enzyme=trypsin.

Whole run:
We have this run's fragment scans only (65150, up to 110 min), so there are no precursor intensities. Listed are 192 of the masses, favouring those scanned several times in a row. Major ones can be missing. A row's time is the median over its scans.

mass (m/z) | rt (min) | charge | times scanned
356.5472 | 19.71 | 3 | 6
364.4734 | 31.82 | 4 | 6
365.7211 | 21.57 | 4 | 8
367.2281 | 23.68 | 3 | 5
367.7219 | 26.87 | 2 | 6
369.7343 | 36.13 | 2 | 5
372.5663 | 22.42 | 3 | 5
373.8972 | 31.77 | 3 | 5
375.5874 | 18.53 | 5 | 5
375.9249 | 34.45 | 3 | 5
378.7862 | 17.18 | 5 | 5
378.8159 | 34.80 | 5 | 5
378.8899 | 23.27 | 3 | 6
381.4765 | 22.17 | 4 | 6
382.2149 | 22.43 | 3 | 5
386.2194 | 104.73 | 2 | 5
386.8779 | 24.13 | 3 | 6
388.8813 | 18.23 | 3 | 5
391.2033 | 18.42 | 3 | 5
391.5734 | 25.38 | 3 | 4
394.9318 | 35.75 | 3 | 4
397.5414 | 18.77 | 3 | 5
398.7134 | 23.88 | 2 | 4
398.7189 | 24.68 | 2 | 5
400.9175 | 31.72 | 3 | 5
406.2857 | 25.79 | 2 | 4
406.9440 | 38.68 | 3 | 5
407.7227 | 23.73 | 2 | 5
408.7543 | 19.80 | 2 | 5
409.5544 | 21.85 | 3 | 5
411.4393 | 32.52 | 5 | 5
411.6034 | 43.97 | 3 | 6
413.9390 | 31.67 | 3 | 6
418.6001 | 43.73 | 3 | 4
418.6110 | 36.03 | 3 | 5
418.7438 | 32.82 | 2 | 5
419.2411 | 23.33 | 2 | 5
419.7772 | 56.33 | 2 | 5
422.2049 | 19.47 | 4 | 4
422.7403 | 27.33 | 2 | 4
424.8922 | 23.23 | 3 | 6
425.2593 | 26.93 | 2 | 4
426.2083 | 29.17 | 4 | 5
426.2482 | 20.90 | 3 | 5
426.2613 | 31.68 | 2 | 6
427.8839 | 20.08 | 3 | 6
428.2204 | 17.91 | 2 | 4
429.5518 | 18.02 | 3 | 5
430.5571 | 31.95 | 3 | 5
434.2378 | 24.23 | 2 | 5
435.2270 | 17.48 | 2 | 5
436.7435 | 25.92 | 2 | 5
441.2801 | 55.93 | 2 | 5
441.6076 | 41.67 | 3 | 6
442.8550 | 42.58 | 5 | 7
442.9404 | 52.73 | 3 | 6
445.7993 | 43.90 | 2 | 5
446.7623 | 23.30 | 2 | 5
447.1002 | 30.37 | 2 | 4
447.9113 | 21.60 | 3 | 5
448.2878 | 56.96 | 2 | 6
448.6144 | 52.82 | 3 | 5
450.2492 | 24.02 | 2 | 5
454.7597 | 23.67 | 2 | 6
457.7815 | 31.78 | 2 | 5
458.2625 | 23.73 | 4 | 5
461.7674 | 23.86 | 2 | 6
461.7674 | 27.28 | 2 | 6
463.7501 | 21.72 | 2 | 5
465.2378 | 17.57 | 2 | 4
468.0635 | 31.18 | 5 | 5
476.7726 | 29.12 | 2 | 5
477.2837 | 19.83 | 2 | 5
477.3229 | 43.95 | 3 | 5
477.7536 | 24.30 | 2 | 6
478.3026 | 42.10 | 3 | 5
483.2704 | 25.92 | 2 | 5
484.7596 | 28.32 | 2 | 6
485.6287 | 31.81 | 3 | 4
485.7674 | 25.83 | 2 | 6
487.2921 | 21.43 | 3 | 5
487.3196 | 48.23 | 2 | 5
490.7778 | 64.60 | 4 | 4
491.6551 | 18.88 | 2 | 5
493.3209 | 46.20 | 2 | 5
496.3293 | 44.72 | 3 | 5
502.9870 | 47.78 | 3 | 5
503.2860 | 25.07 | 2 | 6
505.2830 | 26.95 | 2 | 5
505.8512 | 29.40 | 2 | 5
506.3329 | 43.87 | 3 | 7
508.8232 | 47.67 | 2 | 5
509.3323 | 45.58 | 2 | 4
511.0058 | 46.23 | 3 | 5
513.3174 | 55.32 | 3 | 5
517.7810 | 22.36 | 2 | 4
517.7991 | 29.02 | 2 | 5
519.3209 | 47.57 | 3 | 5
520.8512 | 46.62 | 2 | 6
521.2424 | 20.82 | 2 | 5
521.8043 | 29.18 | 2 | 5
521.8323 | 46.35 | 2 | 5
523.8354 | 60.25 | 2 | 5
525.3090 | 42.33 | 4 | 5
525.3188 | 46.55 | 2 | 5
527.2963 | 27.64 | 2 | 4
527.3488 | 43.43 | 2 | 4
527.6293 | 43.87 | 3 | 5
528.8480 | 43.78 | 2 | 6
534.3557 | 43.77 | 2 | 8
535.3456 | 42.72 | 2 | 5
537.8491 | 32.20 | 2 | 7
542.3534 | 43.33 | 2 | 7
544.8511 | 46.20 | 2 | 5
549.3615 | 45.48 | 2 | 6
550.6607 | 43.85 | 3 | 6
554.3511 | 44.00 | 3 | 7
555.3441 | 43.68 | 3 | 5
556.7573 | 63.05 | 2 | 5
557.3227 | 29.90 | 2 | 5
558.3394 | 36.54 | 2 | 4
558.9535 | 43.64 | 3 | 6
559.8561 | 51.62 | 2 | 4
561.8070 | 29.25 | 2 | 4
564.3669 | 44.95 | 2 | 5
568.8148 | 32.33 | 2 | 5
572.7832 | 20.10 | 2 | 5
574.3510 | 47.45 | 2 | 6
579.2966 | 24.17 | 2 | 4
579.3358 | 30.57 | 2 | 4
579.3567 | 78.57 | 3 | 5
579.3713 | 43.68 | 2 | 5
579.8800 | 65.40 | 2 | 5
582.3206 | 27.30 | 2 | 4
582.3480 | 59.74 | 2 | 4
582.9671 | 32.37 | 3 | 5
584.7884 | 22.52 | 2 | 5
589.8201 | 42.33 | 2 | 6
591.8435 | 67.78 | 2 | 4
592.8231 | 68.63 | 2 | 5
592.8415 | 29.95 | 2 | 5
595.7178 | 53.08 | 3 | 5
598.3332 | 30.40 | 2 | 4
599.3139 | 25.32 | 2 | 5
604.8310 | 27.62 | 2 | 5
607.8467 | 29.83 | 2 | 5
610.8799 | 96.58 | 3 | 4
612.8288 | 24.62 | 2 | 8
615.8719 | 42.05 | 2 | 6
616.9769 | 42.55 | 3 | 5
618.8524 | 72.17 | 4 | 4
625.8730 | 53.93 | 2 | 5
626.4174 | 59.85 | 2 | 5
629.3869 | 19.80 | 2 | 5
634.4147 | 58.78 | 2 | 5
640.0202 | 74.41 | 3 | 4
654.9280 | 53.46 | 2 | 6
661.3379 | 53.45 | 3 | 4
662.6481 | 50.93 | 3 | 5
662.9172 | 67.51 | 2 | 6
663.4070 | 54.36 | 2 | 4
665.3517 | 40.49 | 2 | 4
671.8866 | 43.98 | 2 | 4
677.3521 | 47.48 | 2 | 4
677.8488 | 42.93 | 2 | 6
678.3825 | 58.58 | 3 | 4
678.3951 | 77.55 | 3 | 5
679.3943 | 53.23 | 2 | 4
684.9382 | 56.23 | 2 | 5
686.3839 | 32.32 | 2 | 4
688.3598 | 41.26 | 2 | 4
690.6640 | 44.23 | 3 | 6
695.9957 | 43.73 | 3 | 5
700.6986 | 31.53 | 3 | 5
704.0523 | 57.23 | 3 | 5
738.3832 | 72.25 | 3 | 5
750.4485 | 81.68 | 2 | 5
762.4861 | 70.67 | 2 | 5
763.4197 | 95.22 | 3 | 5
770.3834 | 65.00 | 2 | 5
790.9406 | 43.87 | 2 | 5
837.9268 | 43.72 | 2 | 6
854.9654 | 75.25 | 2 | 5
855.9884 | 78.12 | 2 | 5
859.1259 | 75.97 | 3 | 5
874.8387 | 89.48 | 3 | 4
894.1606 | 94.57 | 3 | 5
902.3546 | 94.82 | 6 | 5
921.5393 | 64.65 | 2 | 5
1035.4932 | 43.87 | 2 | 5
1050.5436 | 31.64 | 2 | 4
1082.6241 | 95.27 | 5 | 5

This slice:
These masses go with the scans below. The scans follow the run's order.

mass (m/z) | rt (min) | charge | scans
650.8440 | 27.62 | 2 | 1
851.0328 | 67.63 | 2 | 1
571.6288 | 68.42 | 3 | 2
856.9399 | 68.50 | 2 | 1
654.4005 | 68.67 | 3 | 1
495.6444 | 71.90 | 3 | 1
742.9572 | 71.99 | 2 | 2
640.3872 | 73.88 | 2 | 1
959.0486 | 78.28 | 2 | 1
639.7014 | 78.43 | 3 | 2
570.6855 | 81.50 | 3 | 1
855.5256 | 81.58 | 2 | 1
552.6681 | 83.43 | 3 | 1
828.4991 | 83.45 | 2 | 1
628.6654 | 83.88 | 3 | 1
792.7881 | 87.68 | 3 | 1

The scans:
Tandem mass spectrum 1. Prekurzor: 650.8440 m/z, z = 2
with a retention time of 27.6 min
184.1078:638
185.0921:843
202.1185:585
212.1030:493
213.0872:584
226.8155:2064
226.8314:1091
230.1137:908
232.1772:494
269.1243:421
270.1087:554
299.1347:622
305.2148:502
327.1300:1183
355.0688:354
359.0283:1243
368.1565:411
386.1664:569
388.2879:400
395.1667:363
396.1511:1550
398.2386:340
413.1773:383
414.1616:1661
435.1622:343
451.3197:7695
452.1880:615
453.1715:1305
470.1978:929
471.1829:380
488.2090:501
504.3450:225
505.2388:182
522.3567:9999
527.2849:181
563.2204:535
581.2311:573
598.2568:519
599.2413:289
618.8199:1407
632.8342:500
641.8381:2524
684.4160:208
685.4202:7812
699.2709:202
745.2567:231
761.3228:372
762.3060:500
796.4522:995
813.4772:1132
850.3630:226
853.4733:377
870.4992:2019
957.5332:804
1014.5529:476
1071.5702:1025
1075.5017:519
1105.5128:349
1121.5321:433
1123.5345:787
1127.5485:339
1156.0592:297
Identified fragments: 451.3197 -> y1; 522.3567 -> y2; 685.4202 -> y3; 813.4772 -> y4; 870.4992 -> y5; 957.5332 -> y6; 1014.5529 -> y7; 1071.5702 -> y8; 230.1137 -> b2; 488.2090 -> b6; 850.3630 -> b9; 504.3450 -> y2-H2O; 796.4522 -> y4-NH3; 853.4733 -> y5-NH3; 527.2849 -> y8-H2O 2+; 212.1030 -> b2-H2O; 213.0872 -> b2-NH3; 269.1243 -> b3-H2O; 270.1087 -> b3-NH3; 327.1300 -> b4-NH3; 413.1773 -> b5-H2O; 414.1616 -> b5-NH3; 470.1978 -> b6-H2O; 471.1829 -> b6-NH3; 598.2568 -> b7-H2O; 599.2413 -> b7-NH3; 761.3228 -> b8-H2O; 762.3060 -> b8-NH3; 202.1185 -> a2; 641.8381 -> p-H2O 2+; 305.2148 -> intact tag
Potential peptides:
1) QTGGSGQYAK[TMTpro] (high)

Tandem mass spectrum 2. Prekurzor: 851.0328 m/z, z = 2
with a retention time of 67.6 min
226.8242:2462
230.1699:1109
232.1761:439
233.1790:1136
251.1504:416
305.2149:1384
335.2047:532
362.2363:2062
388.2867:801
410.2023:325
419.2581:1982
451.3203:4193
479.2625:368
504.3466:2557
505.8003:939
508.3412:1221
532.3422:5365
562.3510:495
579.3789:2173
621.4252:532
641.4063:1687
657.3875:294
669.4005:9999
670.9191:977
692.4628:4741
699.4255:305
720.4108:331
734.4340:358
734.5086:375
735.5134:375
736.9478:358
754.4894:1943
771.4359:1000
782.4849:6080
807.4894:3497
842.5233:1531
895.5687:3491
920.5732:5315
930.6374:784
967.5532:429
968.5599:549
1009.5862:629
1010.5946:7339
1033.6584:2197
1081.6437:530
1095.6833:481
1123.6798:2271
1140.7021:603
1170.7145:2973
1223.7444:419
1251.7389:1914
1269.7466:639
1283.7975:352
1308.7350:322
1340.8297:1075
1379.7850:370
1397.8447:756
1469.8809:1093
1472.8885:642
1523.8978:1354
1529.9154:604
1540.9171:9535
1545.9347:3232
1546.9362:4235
Identified fragments: 451.3203 -> y1; 508.3412 -> y2; 621.4252 -> y3; 734.5086 -> y4; 930.6374 -> y6; 362.2363 -> b1; 657.3875 -> b4; 771.4359 -> b5; 967.5532 -> b7; 842.5233 -> p-NH3 2+; 305.2149 -> intact tag
Potential peptides:
1) [TMTpro]-GPPTNPVLLGK[TMTpro] (fairly high)
Further peaks fit a co-eluting peptide: [TMTpro]-GGIHIIDLQK[TMTpro] (2+, m/z 851.53): 419.2581 -> b2; 532.3422 -> b3; 579.3789 -> y2; 669.4005 -> b4; 692.4628 -> y3; 782.4849 -> b5; 807.4894 -> y4; 895.5687 -> b6; 920.5732 -> y5; 1010.5946 -> b7; 1033.6584 -> y6; 1123.6798 -> b8; 1170.7145 -> y7; 1251.7389 -> b9; 1283.7975 -> y8; 1340.8297 -> y9

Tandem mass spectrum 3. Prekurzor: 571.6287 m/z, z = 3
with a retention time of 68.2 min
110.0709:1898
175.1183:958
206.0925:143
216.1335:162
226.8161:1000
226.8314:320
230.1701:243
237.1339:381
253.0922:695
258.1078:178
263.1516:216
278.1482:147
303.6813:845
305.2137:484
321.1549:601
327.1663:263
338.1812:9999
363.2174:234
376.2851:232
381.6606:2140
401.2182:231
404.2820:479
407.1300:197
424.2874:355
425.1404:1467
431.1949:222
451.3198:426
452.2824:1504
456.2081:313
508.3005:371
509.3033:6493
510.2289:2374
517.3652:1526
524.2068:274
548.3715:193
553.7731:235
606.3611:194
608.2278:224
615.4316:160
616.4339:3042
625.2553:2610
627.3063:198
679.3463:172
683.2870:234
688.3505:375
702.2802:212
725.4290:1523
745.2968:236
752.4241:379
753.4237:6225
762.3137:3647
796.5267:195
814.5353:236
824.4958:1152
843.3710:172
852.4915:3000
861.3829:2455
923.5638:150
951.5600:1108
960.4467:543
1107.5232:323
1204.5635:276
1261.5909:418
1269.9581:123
Identified fragments: 175.1183 -> y1; 338.1812 -> y2; 510.2289 -> y4; 625.2553 -> y5; 762.3137 -> y6; 381.6606 -> y6 2+; 861.3829 -> y7; 431.1949 -> y7 2+; 960.4467 -> y8; 1107.5232 -> y9; 1204.5635 -> y10; 1261.5909 -> y11; 452.2824 -> b1; 509.3033 -> b2; 606.3611 -> b3; 753.4237 -> b4; 852.4915 -> b5; 951.5600 -> b6; 688.3505 -> b10 2+; 321.1549 -> y2-NH3; 608.2278 -> y5-NH3; 843.3710 -> y7-H2O; 679.3463 -> b10-H2O 2+; 424.2874 -> a1; 725.4290 -> a4; 824.4958 -> a5; 923.5638 -> a6; 237.1339 -> internal-VH; 253.0922 -> internal-HD; 401.2182 -> internal-GPFV; 425.1404 -> internal-HDGD; 110.0709 -> immonium H; 305.2137 -> intact tag
Potential peptides:
1) [TMTpro]-FGPFVVHDGDYR (high)

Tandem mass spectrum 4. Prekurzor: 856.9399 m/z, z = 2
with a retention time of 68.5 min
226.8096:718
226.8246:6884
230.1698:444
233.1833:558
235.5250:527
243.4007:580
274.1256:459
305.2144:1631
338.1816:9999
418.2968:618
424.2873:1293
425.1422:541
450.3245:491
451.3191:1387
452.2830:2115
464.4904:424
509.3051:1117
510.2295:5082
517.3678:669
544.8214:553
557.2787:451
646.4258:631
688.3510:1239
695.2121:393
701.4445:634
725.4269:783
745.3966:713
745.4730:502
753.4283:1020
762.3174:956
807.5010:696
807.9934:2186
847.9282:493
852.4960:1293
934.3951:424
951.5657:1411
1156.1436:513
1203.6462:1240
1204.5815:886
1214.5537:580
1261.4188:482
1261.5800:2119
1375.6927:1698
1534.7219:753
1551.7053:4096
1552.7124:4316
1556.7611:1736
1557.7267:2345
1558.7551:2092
Same neutral mass as scan 3, at another charge and at about the same time. Recurring here: that scan's b5, b6, b10 2+, y2, y4, y6, y10 and y11.
Identified fragments: 338.1816 -> y2; 510.2295 -> y4; 762.3174 -> y6; 1204.5815 -> y10; 1261.5800 -> y11; 452.2830 -> b1; 509.3051 -> b2; 753.4283 -> b4; 852.4960 -> b5; 951.5657 -> b6; 544.8214 -> b7 2+; 1203.6462 -> b8; 1375.6927 -> b10; 688.3510 -> b10 2+; 424.2873 -> a1; 725.4269 -> a4; 847.9282 -> p-H2O 2+; 425.1422 -> internal-HDGD; 305.2144 -> intact tag
Potential peptides:
1) [TMTpro]-FGPFVVHDGDYR (high)

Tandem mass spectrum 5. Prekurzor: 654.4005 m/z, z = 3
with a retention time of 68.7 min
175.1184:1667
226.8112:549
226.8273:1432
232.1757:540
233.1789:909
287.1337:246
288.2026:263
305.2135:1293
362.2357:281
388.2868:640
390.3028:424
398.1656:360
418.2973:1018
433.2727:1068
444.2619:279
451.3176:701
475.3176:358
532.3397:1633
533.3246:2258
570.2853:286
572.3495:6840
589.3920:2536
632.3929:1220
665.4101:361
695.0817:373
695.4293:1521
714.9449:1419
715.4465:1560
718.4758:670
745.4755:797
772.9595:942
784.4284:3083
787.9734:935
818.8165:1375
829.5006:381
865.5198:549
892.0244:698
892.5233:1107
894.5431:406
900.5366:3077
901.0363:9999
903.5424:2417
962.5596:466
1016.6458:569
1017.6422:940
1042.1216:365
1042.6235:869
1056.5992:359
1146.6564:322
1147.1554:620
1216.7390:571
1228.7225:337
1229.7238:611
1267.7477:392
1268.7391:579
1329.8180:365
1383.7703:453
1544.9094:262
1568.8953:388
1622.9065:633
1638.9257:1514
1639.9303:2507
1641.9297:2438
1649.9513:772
Identified fragments: 175.1184 -> y1; 288.2026 -> y2; 572.3495 -> y5; 784.4284 -> y7; 1216.7390 -> y8; 1329.8180 -> y9; 665.4101 -> y9 2+; 714.9449 -> y10 2+; 418.2973 -> b1; 533.3246 -> b2; 632.3929 -> b3; 745.4755 -> b4; 589.3920 -> b5 2+; 695.4293 -> b7 2+; 787.9734 -> b9 2+; 390.3028 -> a1; 398.1656 -> internal-PDGQ; 305.2135 -> intact tag; 715.4465 -> y10 2+ isotope
Potential peptides:
1) [TMTpro]-LDVIK[TMTpro]PDGQVLR (fairly high)

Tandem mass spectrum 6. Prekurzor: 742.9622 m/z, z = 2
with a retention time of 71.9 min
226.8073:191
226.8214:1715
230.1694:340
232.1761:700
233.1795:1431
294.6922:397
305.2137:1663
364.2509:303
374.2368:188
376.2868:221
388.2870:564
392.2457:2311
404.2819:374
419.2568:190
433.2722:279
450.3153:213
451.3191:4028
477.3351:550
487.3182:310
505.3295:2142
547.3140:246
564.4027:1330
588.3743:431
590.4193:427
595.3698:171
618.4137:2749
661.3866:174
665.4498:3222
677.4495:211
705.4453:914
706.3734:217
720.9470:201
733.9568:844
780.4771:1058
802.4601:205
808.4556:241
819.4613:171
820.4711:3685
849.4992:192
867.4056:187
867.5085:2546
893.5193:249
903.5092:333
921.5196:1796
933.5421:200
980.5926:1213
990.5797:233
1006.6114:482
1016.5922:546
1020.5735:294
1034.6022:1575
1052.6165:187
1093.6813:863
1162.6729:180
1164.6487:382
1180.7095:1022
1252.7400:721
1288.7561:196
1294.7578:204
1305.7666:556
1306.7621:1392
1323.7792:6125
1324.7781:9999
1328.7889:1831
Identified fragments: 451.3191 -> y1; 564.4027 -> y2; 665.4498 -> y3; 780.4771 -> y4; 867.5085 -> y5; 980.5926 -> y6; 1093.6813 -> y7; 392.2457 -> b1; 505.3295 -> b2; 618.4137 -> b3; 705.4453 -> b4; 820.4711 -> b5; 921.5196 -> b6; 1034.6022 -> b7; 849.4992 -> y5-H2O; 487.3182 -> b2-H2O; 802.4601 -> b5-H2O; 903.5092 -> b6-H2O; 1016.5922 -> b7-H2O; 364.2509 -> a1; 477.3351 -> a2; 590.4193 -> a3; 677.4495 -> a4; 893.5193 -> a6; 1006.6114 -> a7; 733.9568 -> p-H2O 2+; 305.2137 -> intact tag
Potential peptides:
1) [TMTpro]-SLLSDTLK[TMTpro] (high)

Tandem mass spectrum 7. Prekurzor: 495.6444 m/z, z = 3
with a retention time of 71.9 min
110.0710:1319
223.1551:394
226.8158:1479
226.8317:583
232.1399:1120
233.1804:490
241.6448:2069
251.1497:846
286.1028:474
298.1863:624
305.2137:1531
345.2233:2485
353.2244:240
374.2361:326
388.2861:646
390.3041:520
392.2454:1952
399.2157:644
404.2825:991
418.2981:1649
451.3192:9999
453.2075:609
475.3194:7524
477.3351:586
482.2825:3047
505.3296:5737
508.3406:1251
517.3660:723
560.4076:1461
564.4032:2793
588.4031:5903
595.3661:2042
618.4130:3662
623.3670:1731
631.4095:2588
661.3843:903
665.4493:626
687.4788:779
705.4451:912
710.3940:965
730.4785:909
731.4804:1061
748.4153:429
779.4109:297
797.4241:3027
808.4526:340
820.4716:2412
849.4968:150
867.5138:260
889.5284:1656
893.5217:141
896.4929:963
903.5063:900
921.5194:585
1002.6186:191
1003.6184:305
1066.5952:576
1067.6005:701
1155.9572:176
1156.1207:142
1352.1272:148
The same neutral mass as scan 6, at another charge and at about the same time. Shared peaks include scan 6's b3, b4, b5, b6, y1, y2, y3 and y5.
Identified fragments: 451.3192 -> y1; 564.4032 -> y2; 665.4493 -> y3; 867.5138 -> y5; 392.2454 -> b1; 505.3296 -> b2; 618.4130 -> b3; 705.4451 -> b4; 820.4716 -> b5; 921.5194 -> b6; 849.4968 -> y5-H2O; 482.2825 -> y6-NH3 2+; 903.5063 -> b6-H2O; 477.3351 -> a2; 893.5217 -> a6; 305.2137 -> intact tag
Potential peptides:
1) [TMTpro]-SLLSDTLK[TMTpro] (high)
Further peaks fit a co-eluting peptide: [TMTpro]-IGIVSDIHIGR (3+, m/z 495.30): 232.1399 -> y2; 345.2233 -> y3; 475.3194 -> b2; 588.4031 -> b3; 595.3661 -> y5; 710.3940 -> y6; 797.4241 -> y7; 889.5284 -> b6; 896.4929 -> y8; 1002.6186 -> b7; 1066.5952 -> y10

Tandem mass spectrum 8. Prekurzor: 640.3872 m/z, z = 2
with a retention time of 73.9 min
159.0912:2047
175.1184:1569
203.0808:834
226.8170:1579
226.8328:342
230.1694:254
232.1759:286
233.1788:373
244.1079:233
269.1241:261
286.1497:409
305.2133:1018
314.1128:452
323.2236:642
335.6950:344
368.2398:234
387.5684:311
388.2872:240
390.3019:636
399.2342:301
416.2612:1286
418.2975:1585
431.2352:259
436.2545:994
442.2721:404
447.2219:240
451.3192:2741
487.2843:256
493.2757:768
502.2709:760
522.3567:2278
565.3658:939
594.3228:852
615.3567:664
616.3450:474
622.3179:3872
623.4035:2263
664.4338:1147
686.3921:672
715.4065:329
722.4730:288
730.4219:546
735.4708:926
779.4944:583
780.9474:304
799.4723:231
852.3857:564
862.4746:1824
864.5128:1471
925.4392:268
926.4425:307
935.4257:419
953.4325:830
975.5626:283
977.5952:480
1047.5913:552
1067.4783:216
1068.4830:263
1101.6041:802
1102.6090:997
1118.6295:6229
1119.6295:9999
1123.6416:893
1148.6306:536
Identified fragments: 175.1184 -> y1; 416.2612 -> y3; 616.3450 -> y5; 715.4065 -> y6; 862.4746 -> y7; 418.2975 -> b1; 565.3658 -> b2; 664.4338 -> b3; 735.4708 -> b4; 864.5128 -> b5; 977.5952 -> b6; 286.1497 -> y2-NH3; 399.2342 -> y3-NH3; 390.3019 -> a1; 447.2219 -> internal-FVAE; 305.2133 -> intact tag
Potential peptides:
1) [TMTpro]-IFVAELQR (high)

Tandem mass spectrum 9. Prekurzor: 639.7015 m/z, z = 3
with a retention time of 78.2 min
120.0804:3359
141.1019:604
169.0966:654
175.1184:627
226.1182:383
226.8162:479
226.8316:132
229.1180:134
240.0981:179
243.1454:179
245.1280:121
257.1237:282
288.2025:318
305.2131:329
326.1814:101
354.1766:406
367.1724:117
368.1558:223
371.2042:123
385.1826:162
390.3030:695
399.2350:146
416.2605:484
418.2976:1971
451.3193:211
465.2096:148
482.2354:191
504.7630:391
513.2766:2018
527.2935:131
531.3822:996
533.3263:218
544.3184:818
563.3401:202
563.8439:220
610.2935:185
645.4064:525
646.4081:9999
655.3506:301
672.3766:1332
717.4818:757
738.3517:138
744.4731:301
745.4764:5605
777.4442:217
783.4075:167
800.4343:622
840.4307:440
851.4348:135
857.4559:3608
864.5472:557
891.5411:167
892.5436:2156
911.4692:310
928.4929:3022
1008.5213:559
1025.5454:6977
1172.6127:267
Identified fragments: 175.1184 -> y1; 288.2025 -> y2; 416.2605 -> y3; 544.3184 -> y4; 672.3766 -> y5; 800.4343 -> y6; 857.4559 -> y7; 928.4929 -> y8; 1025.5454 -> y9; 513.2766 -> y9 2+; 1172.6127 -> y10; 418.2976 -> b1; 531.3822 -> b2; 646.4081 -> b3; 745.4764 -> b4; 892.5436 -> b5; 399.2350 -> y3-NH3; 527.2935 -> y4-NH3; 655.3506 -> y5-NH3; 783.4075 -> y6-NH3; 840.4307 -> y7-NH3; 911.4692 -> y8-NH3; 1008.5213 -> y9-NH3; 504.7630 -> y9-NH3 2+; 390.3030 -> a1; 717.4818 -> a4; 864.5472 -> a5; 141.1019 -> internal-PA-CO; 169.0966 -> internal-PA; 226.1182 -> internal-PAG; 229.1180 -> internal-ID; 245.1280 -> internal-FP; 257.1237 -> internal-QQ; 354.1766 -> internal-PAGQ; 385.1826 -> internal-QQQ; 482.2354 -> internal-PAGQQ; 610.2935 -> internal-PAGQQQ; 120.0804 -> immonium F; 305.2131 -> intact tag
Potential peptides:
1) [TMTpro]-IIDVFPAGQQQQIR (high)

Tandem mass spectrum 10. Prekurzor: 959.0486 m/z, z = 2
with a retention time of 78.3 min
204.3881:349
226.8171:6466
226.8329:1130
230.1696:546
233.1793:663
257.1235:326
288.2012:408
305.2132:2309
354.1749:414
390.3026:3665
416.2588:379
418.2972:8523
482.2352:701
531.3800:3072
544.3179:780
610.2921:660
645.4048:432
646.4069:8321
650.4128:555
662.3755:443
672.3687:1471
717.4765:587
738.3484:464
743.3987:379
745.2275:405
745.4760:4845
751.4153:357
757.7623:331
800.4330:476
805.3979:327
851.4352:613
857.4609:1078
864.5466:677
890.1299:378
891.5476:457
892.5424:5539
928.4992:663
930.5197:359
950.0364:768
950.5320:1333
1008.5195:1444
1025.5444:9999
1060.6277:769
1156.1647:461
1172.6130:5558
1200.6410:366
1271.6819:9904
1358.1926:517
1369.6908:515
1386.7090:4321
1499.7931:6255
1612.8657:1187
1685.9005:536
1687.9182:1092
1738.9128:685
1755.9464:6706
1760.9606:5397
Same neutral mass as scan 9, at another charge and at about the same time. The peaks in common include that scan's y2, y3, y4, y6, y7, y8, y9 and y10.
Identified fragments: 288.2012 -> y2; 416.2588 -> y3; 544.3179 -> y4; 800.4330 -> y6; 857.4609 -> y7; 928.4992 -> y8; 1025.5444 -> y9; 1172.6130 -> y10; 1271.6819 -> y11; 1386.7090 -> y12; 1499.7931 -> y13; 418.2972 -> b1; 531.3800 -> b2; 646.4069 -> b3; 745.4760 -> b4; 892.5424 -> b5; 1060.6277 -> b7; 1008.5195 -> y9-NH3; 1369.6908 -> y12-NH3; 1612.8657 -> b12-NH3; 390.3026 -> a1; 717.4765 -> a4; 864.5466 -> a5; 950.0364 -> p-H2O 2+; 950.5320 -> p-NH3 2+; 257.1235 -> internal-QQ; 354.1749 -> internal-PAGQ; 482.2352 -> internal-PAGQQ; 610.2921 -> internal-PAGQQQ; 305.2132 -> intact tag
Potential peptides:
1) [TMTpro]-IIDVFPAGQQQQIR (high)

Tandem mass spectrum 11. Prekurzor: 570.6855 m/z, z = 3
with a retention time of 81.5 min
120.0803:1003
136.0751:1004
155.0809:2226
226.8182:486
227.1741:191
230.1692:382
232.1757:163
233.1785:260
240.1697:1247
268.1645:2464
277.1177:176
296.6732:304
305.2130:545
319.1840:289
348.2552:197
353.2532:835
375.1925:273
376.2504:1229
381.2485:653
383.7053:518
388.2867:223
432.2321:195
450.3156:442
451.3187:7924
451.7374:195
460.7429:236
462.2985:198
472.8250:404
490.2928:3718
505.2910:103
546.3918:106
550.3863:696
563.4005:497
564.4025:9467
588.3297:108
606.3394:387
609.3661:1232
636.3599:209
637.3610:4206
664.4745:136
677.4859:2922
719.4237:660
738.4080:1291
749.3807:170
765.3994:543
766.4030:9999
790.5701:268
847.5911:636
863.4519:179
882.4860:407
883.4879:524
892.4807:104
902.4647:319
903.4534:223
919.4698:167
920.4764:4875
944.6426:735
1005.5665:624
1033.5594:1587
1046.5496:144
Identified fragments: 451.3187 -> y1; 564.4025 -> y2; 677.4859 -> y3; 790.5701 -> y4; 847.5911 -> y5; 944.6426 -> y6; 472.8250 -> y6 2+; 376.2504 -> b1; 490.2928 -> b2; 637.3610 -> b3; 766.4030 -> b4; 863.4519 -> b5; 920.4764 -> b6; 1033.5594 -> b7; 546.3918 -> y2-H2O; 749.3807 -> b4-NH3; 902.4647 -> b6-H2O; 903.4534 -> b6-NH3; 348.2552 -> a1; 462.2985 -> a2; 609.3661 -> a3; 738.4080 -> a4; 892.4807 -> a6; 1005.5665 -> a7; 155.0809 -> internal-PG; 227.1741 -> internal-LI; 268.1645 -> internal-PGL; 277.1177 -> internal-FE; 381.2485 -> internal-PGLI; 120.0803 -> immonium F; 305.2130 -> intact tag
Potential peptides:
1) [TMTpro]-ANFEPGLILK[TMTpro] (high)

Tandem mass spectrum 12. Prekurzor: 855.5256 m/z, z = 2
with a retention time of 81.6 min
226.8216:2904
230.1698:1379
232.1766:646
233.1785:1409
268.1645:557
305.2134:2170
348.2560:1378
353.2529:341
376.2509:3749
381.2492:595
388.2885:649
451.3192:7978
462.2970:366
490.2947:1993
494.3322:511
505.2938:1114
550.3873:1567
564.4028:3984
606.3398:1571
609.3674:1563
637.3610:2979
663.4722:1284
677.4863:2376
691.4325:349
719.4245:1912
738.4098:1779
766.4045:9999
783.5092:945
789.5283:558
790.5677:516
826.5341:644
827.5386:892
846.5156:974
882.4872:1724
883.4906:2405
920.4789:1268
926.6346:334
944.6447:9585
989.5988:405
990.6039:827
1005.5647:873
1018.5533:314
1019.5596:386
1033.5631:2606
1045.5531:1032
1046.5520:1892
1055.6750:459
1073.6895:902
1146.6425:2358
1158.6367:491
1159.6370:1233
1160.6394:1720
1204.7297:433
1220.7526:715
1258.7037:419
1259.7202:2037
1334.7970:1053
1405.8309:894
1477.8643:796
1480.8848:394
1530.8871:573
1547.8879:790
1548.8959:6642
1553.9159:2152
Same neutral mass as scan 11, in a different charge state and at about the same time. The peaks in common include scan 11's b4, b6, b7, y1, y2, y3, y4 and y6.
Identified fragments: 451.3192 -> y1; 564.4028 -> y2; 677.4863 -> y3; 790.5677 -> y4; 944.6447 -> y6; 1073.6895 -> y7; 1220.7526 -> y8; 1334.7970 -> y9; 376.2509 -> b1; 490.2947 -> b2; 637.3610 -> b3; 766.4045 -> b4; 920.4789 -> b6; 1033.5631 -> b7; 1146.6425 -> b8; 1259.7202 -> b9; 1055.6750 -> y7-H2O; 348.2560 -> a1; 462.2970 -> a2; 609.3674 -> a3; 738.4098 -> a4; 1005.5647 -> a7; 846.5156 -> p-H2O 2+; 268.1645 -> internal-PGL; 381.2492 -> internal-PGLI; 494.3322 -> internal-PGLIL; 305.2134 -> intact tag
Potential peptides:
1) [TMTpro]-ANFEPGLILK[TMTpro] (high)

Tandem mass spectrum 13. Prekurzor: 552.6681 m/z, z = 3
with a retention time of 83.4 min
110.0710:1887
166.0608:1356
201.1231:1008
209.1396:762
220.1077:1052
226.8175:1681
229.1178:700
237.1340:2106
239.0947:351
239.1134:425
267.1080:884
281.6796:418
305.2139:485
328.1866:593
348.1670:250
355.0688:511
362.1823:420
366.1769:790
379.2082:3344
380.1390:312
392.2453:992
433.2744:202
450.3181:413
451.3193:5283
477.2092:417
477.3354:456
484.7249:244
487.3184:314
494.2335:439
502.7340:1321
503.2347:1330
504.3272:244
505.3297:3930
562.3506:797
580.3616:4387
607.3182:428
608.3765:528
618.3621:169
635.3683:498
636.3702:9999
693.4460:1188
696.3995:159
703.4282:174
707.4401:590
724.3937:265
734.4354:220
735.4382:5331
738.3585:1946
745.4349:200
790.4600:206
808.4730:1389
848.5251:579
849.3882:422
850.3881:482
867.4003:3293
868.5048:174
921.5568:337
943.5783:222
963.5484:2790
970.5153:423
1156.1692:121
Identified fragments: 451.3193 -> y1; 580.3616 -> y2; 693.4460 -> y3; 808.4730 -> y4; 921.5568 -> y5; 392.2453 -> b1; 505.3297 -> b2; 636.3702 -> b3; 735.4382 -> b4; 848.5251 -> b5; 963.5484 -> b6; 562.3506 -> y2-H2O; 281.6796 -> y2-H2O 2+; 790.4600 -> y4-H2O; 487.3184 -> b2-H2O; 618.3621 -> b3-H2O; 477.3354 -> a2; 608.3765 -> a3; 707.4401 -> a4; 201.1231 -> internal-LD-CO; 229.1178 -> internal-LD; 328.1866 -> internal-VLD; 305.2139 -> intact tag
Potential peptides:
1) [TMTpro]-SIMVLDLEK[TMTpro] (high)

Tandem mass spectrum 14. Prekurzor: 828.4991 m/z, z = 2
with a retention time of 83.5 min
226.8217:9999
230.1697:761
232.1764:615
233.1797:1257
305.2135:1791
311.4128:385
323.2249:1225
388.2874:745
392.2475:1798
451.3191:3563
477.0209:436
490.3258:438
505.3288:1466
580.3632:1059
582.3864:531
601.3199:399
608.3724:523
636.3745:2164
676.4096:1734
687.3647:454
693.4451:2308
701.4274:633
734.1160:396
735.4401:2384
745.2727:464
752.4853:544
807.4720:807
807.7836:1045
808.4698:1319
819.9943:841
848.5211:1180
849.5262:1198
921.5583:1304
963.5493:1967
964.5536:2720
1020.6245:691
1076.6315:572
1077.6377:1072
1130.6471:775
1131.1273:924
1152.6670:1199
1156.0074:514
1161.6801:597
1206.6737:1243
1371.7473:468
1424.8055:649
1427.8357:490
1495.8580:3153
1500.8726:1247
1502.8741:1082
The same neutral mass as scan 13, in a different charge state and at about the same time. The peaks in common include that scan's b4, b5, b6, y1, y2, y3, y4 and y5.
Identified fragments: 451.3191 -> y1; 580.3632 -> y2; 693.4451 -> y3; 808.4698 -> y4; 921.5583 -> y5; 1020.6245 -> y6; 392.2475 -> b1; 505.3288 -> b2; 636.3745 -> b3; 735.4401 -> b4; 848.5211 -> b5; 963.5493 -> b6; 1076.6315 -> b7; 608.3724 -> a3; 819.9943 -> p-NH3 2+; 305.2135 -> intact tag; 849.5262 -> b5 isotope
Potential peptides:
1) [TMTpro]-SIMVLDLEK[TMTpro] (high)

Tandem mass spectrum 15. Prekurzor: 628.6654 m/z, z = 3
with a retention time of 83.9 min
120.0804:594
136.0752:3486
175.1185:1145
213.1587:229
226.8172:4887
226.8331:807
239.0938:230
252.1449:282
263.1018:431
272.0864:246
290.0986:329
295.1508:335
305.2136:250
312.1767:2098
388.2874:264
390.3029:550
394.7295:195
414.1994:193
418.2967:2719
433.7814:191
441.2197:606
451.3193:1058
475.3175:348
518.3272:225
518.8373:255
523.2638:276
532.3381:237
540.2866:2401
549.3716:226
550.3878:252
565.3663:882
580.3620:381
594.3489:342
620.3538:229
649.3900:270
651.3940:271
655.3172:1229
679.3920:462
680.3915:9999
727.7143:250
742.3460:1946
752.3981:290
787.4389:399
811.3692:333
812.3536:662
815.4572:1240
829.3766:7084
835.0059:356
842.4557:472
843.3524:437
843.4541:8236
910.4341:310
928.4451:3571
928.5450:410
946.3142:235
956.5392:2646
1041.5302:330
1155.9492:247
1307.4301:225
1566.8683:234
Identified fragments: 175.1185 -> y1; 312.1767 -> y2; 441.2197 -> y3; 540.2866 -> y4; 655.3172 -> y5; 742.3460 -> y6; 829.3766 -> y7; 928.4451 -> y8; 1041.5302 -> y9; 418.2967 -> b1; 565.3663 -> b2; 680.3915 -> b3; 843.4541 -> b4; 956.5392 -> b5; 295.1508 -> y2-NH3; 523.2638 -> y4-NH3; 811.3692 -> y7-H2O; 812.3536 -> y7-NH3; 910.4341 -> y8-H2O; 390.3029 -> a1; 815.4572 -> a4; 928.5450 -> a5; 213.1587 -> internal-LV; 263.1018 -> internal-FD; 272.0864 -> internal-SSD-H2O; 290.0986 -> internal-SSD; 120.0804 -> immonium F; 136.0752 -> immonium Y; 305.2136 -> intact tag
Potential peptides:
1) [TMTpro]-IFDYLVSSDVEHR (high)

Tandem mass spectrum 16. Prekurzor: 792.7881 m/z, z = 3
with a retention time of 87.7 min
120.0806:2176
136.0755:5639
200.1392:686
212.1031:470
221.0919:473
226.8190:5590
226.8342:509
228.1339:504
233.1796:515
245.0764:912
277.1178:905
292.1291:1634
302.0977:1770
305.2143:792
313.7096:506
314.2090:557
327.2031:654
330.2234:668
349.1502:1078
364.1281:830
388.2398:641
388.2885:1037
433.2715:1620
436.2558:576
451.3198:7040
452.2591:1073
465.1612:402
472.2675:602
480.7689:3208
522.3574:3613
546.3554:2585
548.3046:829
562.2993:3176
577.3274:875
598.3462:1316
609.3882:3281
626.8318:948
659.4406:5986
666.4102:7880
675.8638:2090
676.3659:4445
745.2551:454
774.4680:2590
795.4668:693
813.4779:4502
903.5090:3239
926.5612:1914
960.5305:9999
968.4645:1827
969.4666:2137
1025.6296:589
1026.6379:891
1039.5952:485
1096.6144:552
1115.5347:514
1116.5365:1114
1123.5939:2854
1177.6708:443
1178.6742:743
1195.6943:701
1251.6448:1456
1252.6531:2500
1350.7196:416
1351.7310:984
Identified fragments: 451.3198 -> y1; 522.3574 -> y2; 609.3882 -> y3; 666.4102 -> y4; 813.4779 -> y5; 926.5612 -> y6; 1025.6296 -> y7; 433.2715 -> b1; 546.3554 -> b2; 659.4406 -> b3; 774.4680 -> b4; 903.5090 -> b5; 960.5305 -> b6; 1123.5939 -> b7; 1251.6448 -> b8; 1350.7196 -> b9; 795.4668 -> y5-H2O; 200.1392 -> internal-QV-CO; 221.0919 -> internal-GY; 228.1339 -> internal-QV; 245.0764 -> internal-DE; 292.1291 -> internal-YQ; 302.0977 -> internal-DEG; 327.2031 -> internal-QVV; 349.1502 -> internal-GYQ; 465.1612 -> internal-DEGY; 120.0806 -> immonium F; 136.0755 -> immonium Y; 305.2143 -> intact tag; 1026.6379 -> y7 isotope; 1252.6531 -> b8 isotope; 1351.7310 -> b9 isotope
Potential peptides:
1) [TMTpro]-QLIDEGYQVVLFGSAK[TMTpro] at M+1 (high)

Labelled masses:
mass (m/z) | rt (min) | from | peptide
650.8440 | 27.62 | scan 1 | QTGGSGQYAK[TMTpro]
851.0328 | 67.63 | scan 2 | [TMTpro]-GPPTNPVLLGK[TMTpro]
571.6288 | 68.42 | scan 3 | [TMTpro]-FGPFVVHDGDYR
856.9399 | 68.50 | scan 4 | [TMTpro]-FGPFVVHDGDYR
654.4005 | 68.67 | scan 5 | [TMTpro]-LDVIK[TMTpro]PDGQVLR
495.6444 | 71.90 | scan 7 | [TMTpro]-SLLSDTLK[TMTpro]
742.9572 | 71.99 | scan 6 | [TMTpro]-SLLSDTLK[TMTpro]
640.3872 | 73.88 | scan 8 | [TMTpro]-IFVAELQR
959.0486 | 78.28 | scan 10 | [TMTpro]-IIDVFPAGQQQQIR
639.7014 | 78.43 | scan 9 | [TMTpro]-IIDVFPAGQQQQIR
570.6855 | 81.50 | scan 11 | [TMTpro]-ANFEPGLILK[TMTpro]
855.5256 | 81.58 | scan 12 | [TMTpro]-ANFEPGLILK[TMTpro]
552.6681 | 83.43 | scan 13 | [TMTpro]-SIMVLDLEK[TMTpro]
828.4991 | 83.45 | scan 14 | [TMTpro]-SIMVLDLEK[TMTpro]
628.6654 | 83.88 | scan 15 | [TMTpro]-IFDYLVSSDVEHR
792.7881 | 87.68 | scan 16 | [TMTpro]-QLIDEGYQVVLFGSAK[TMTpro] at M+1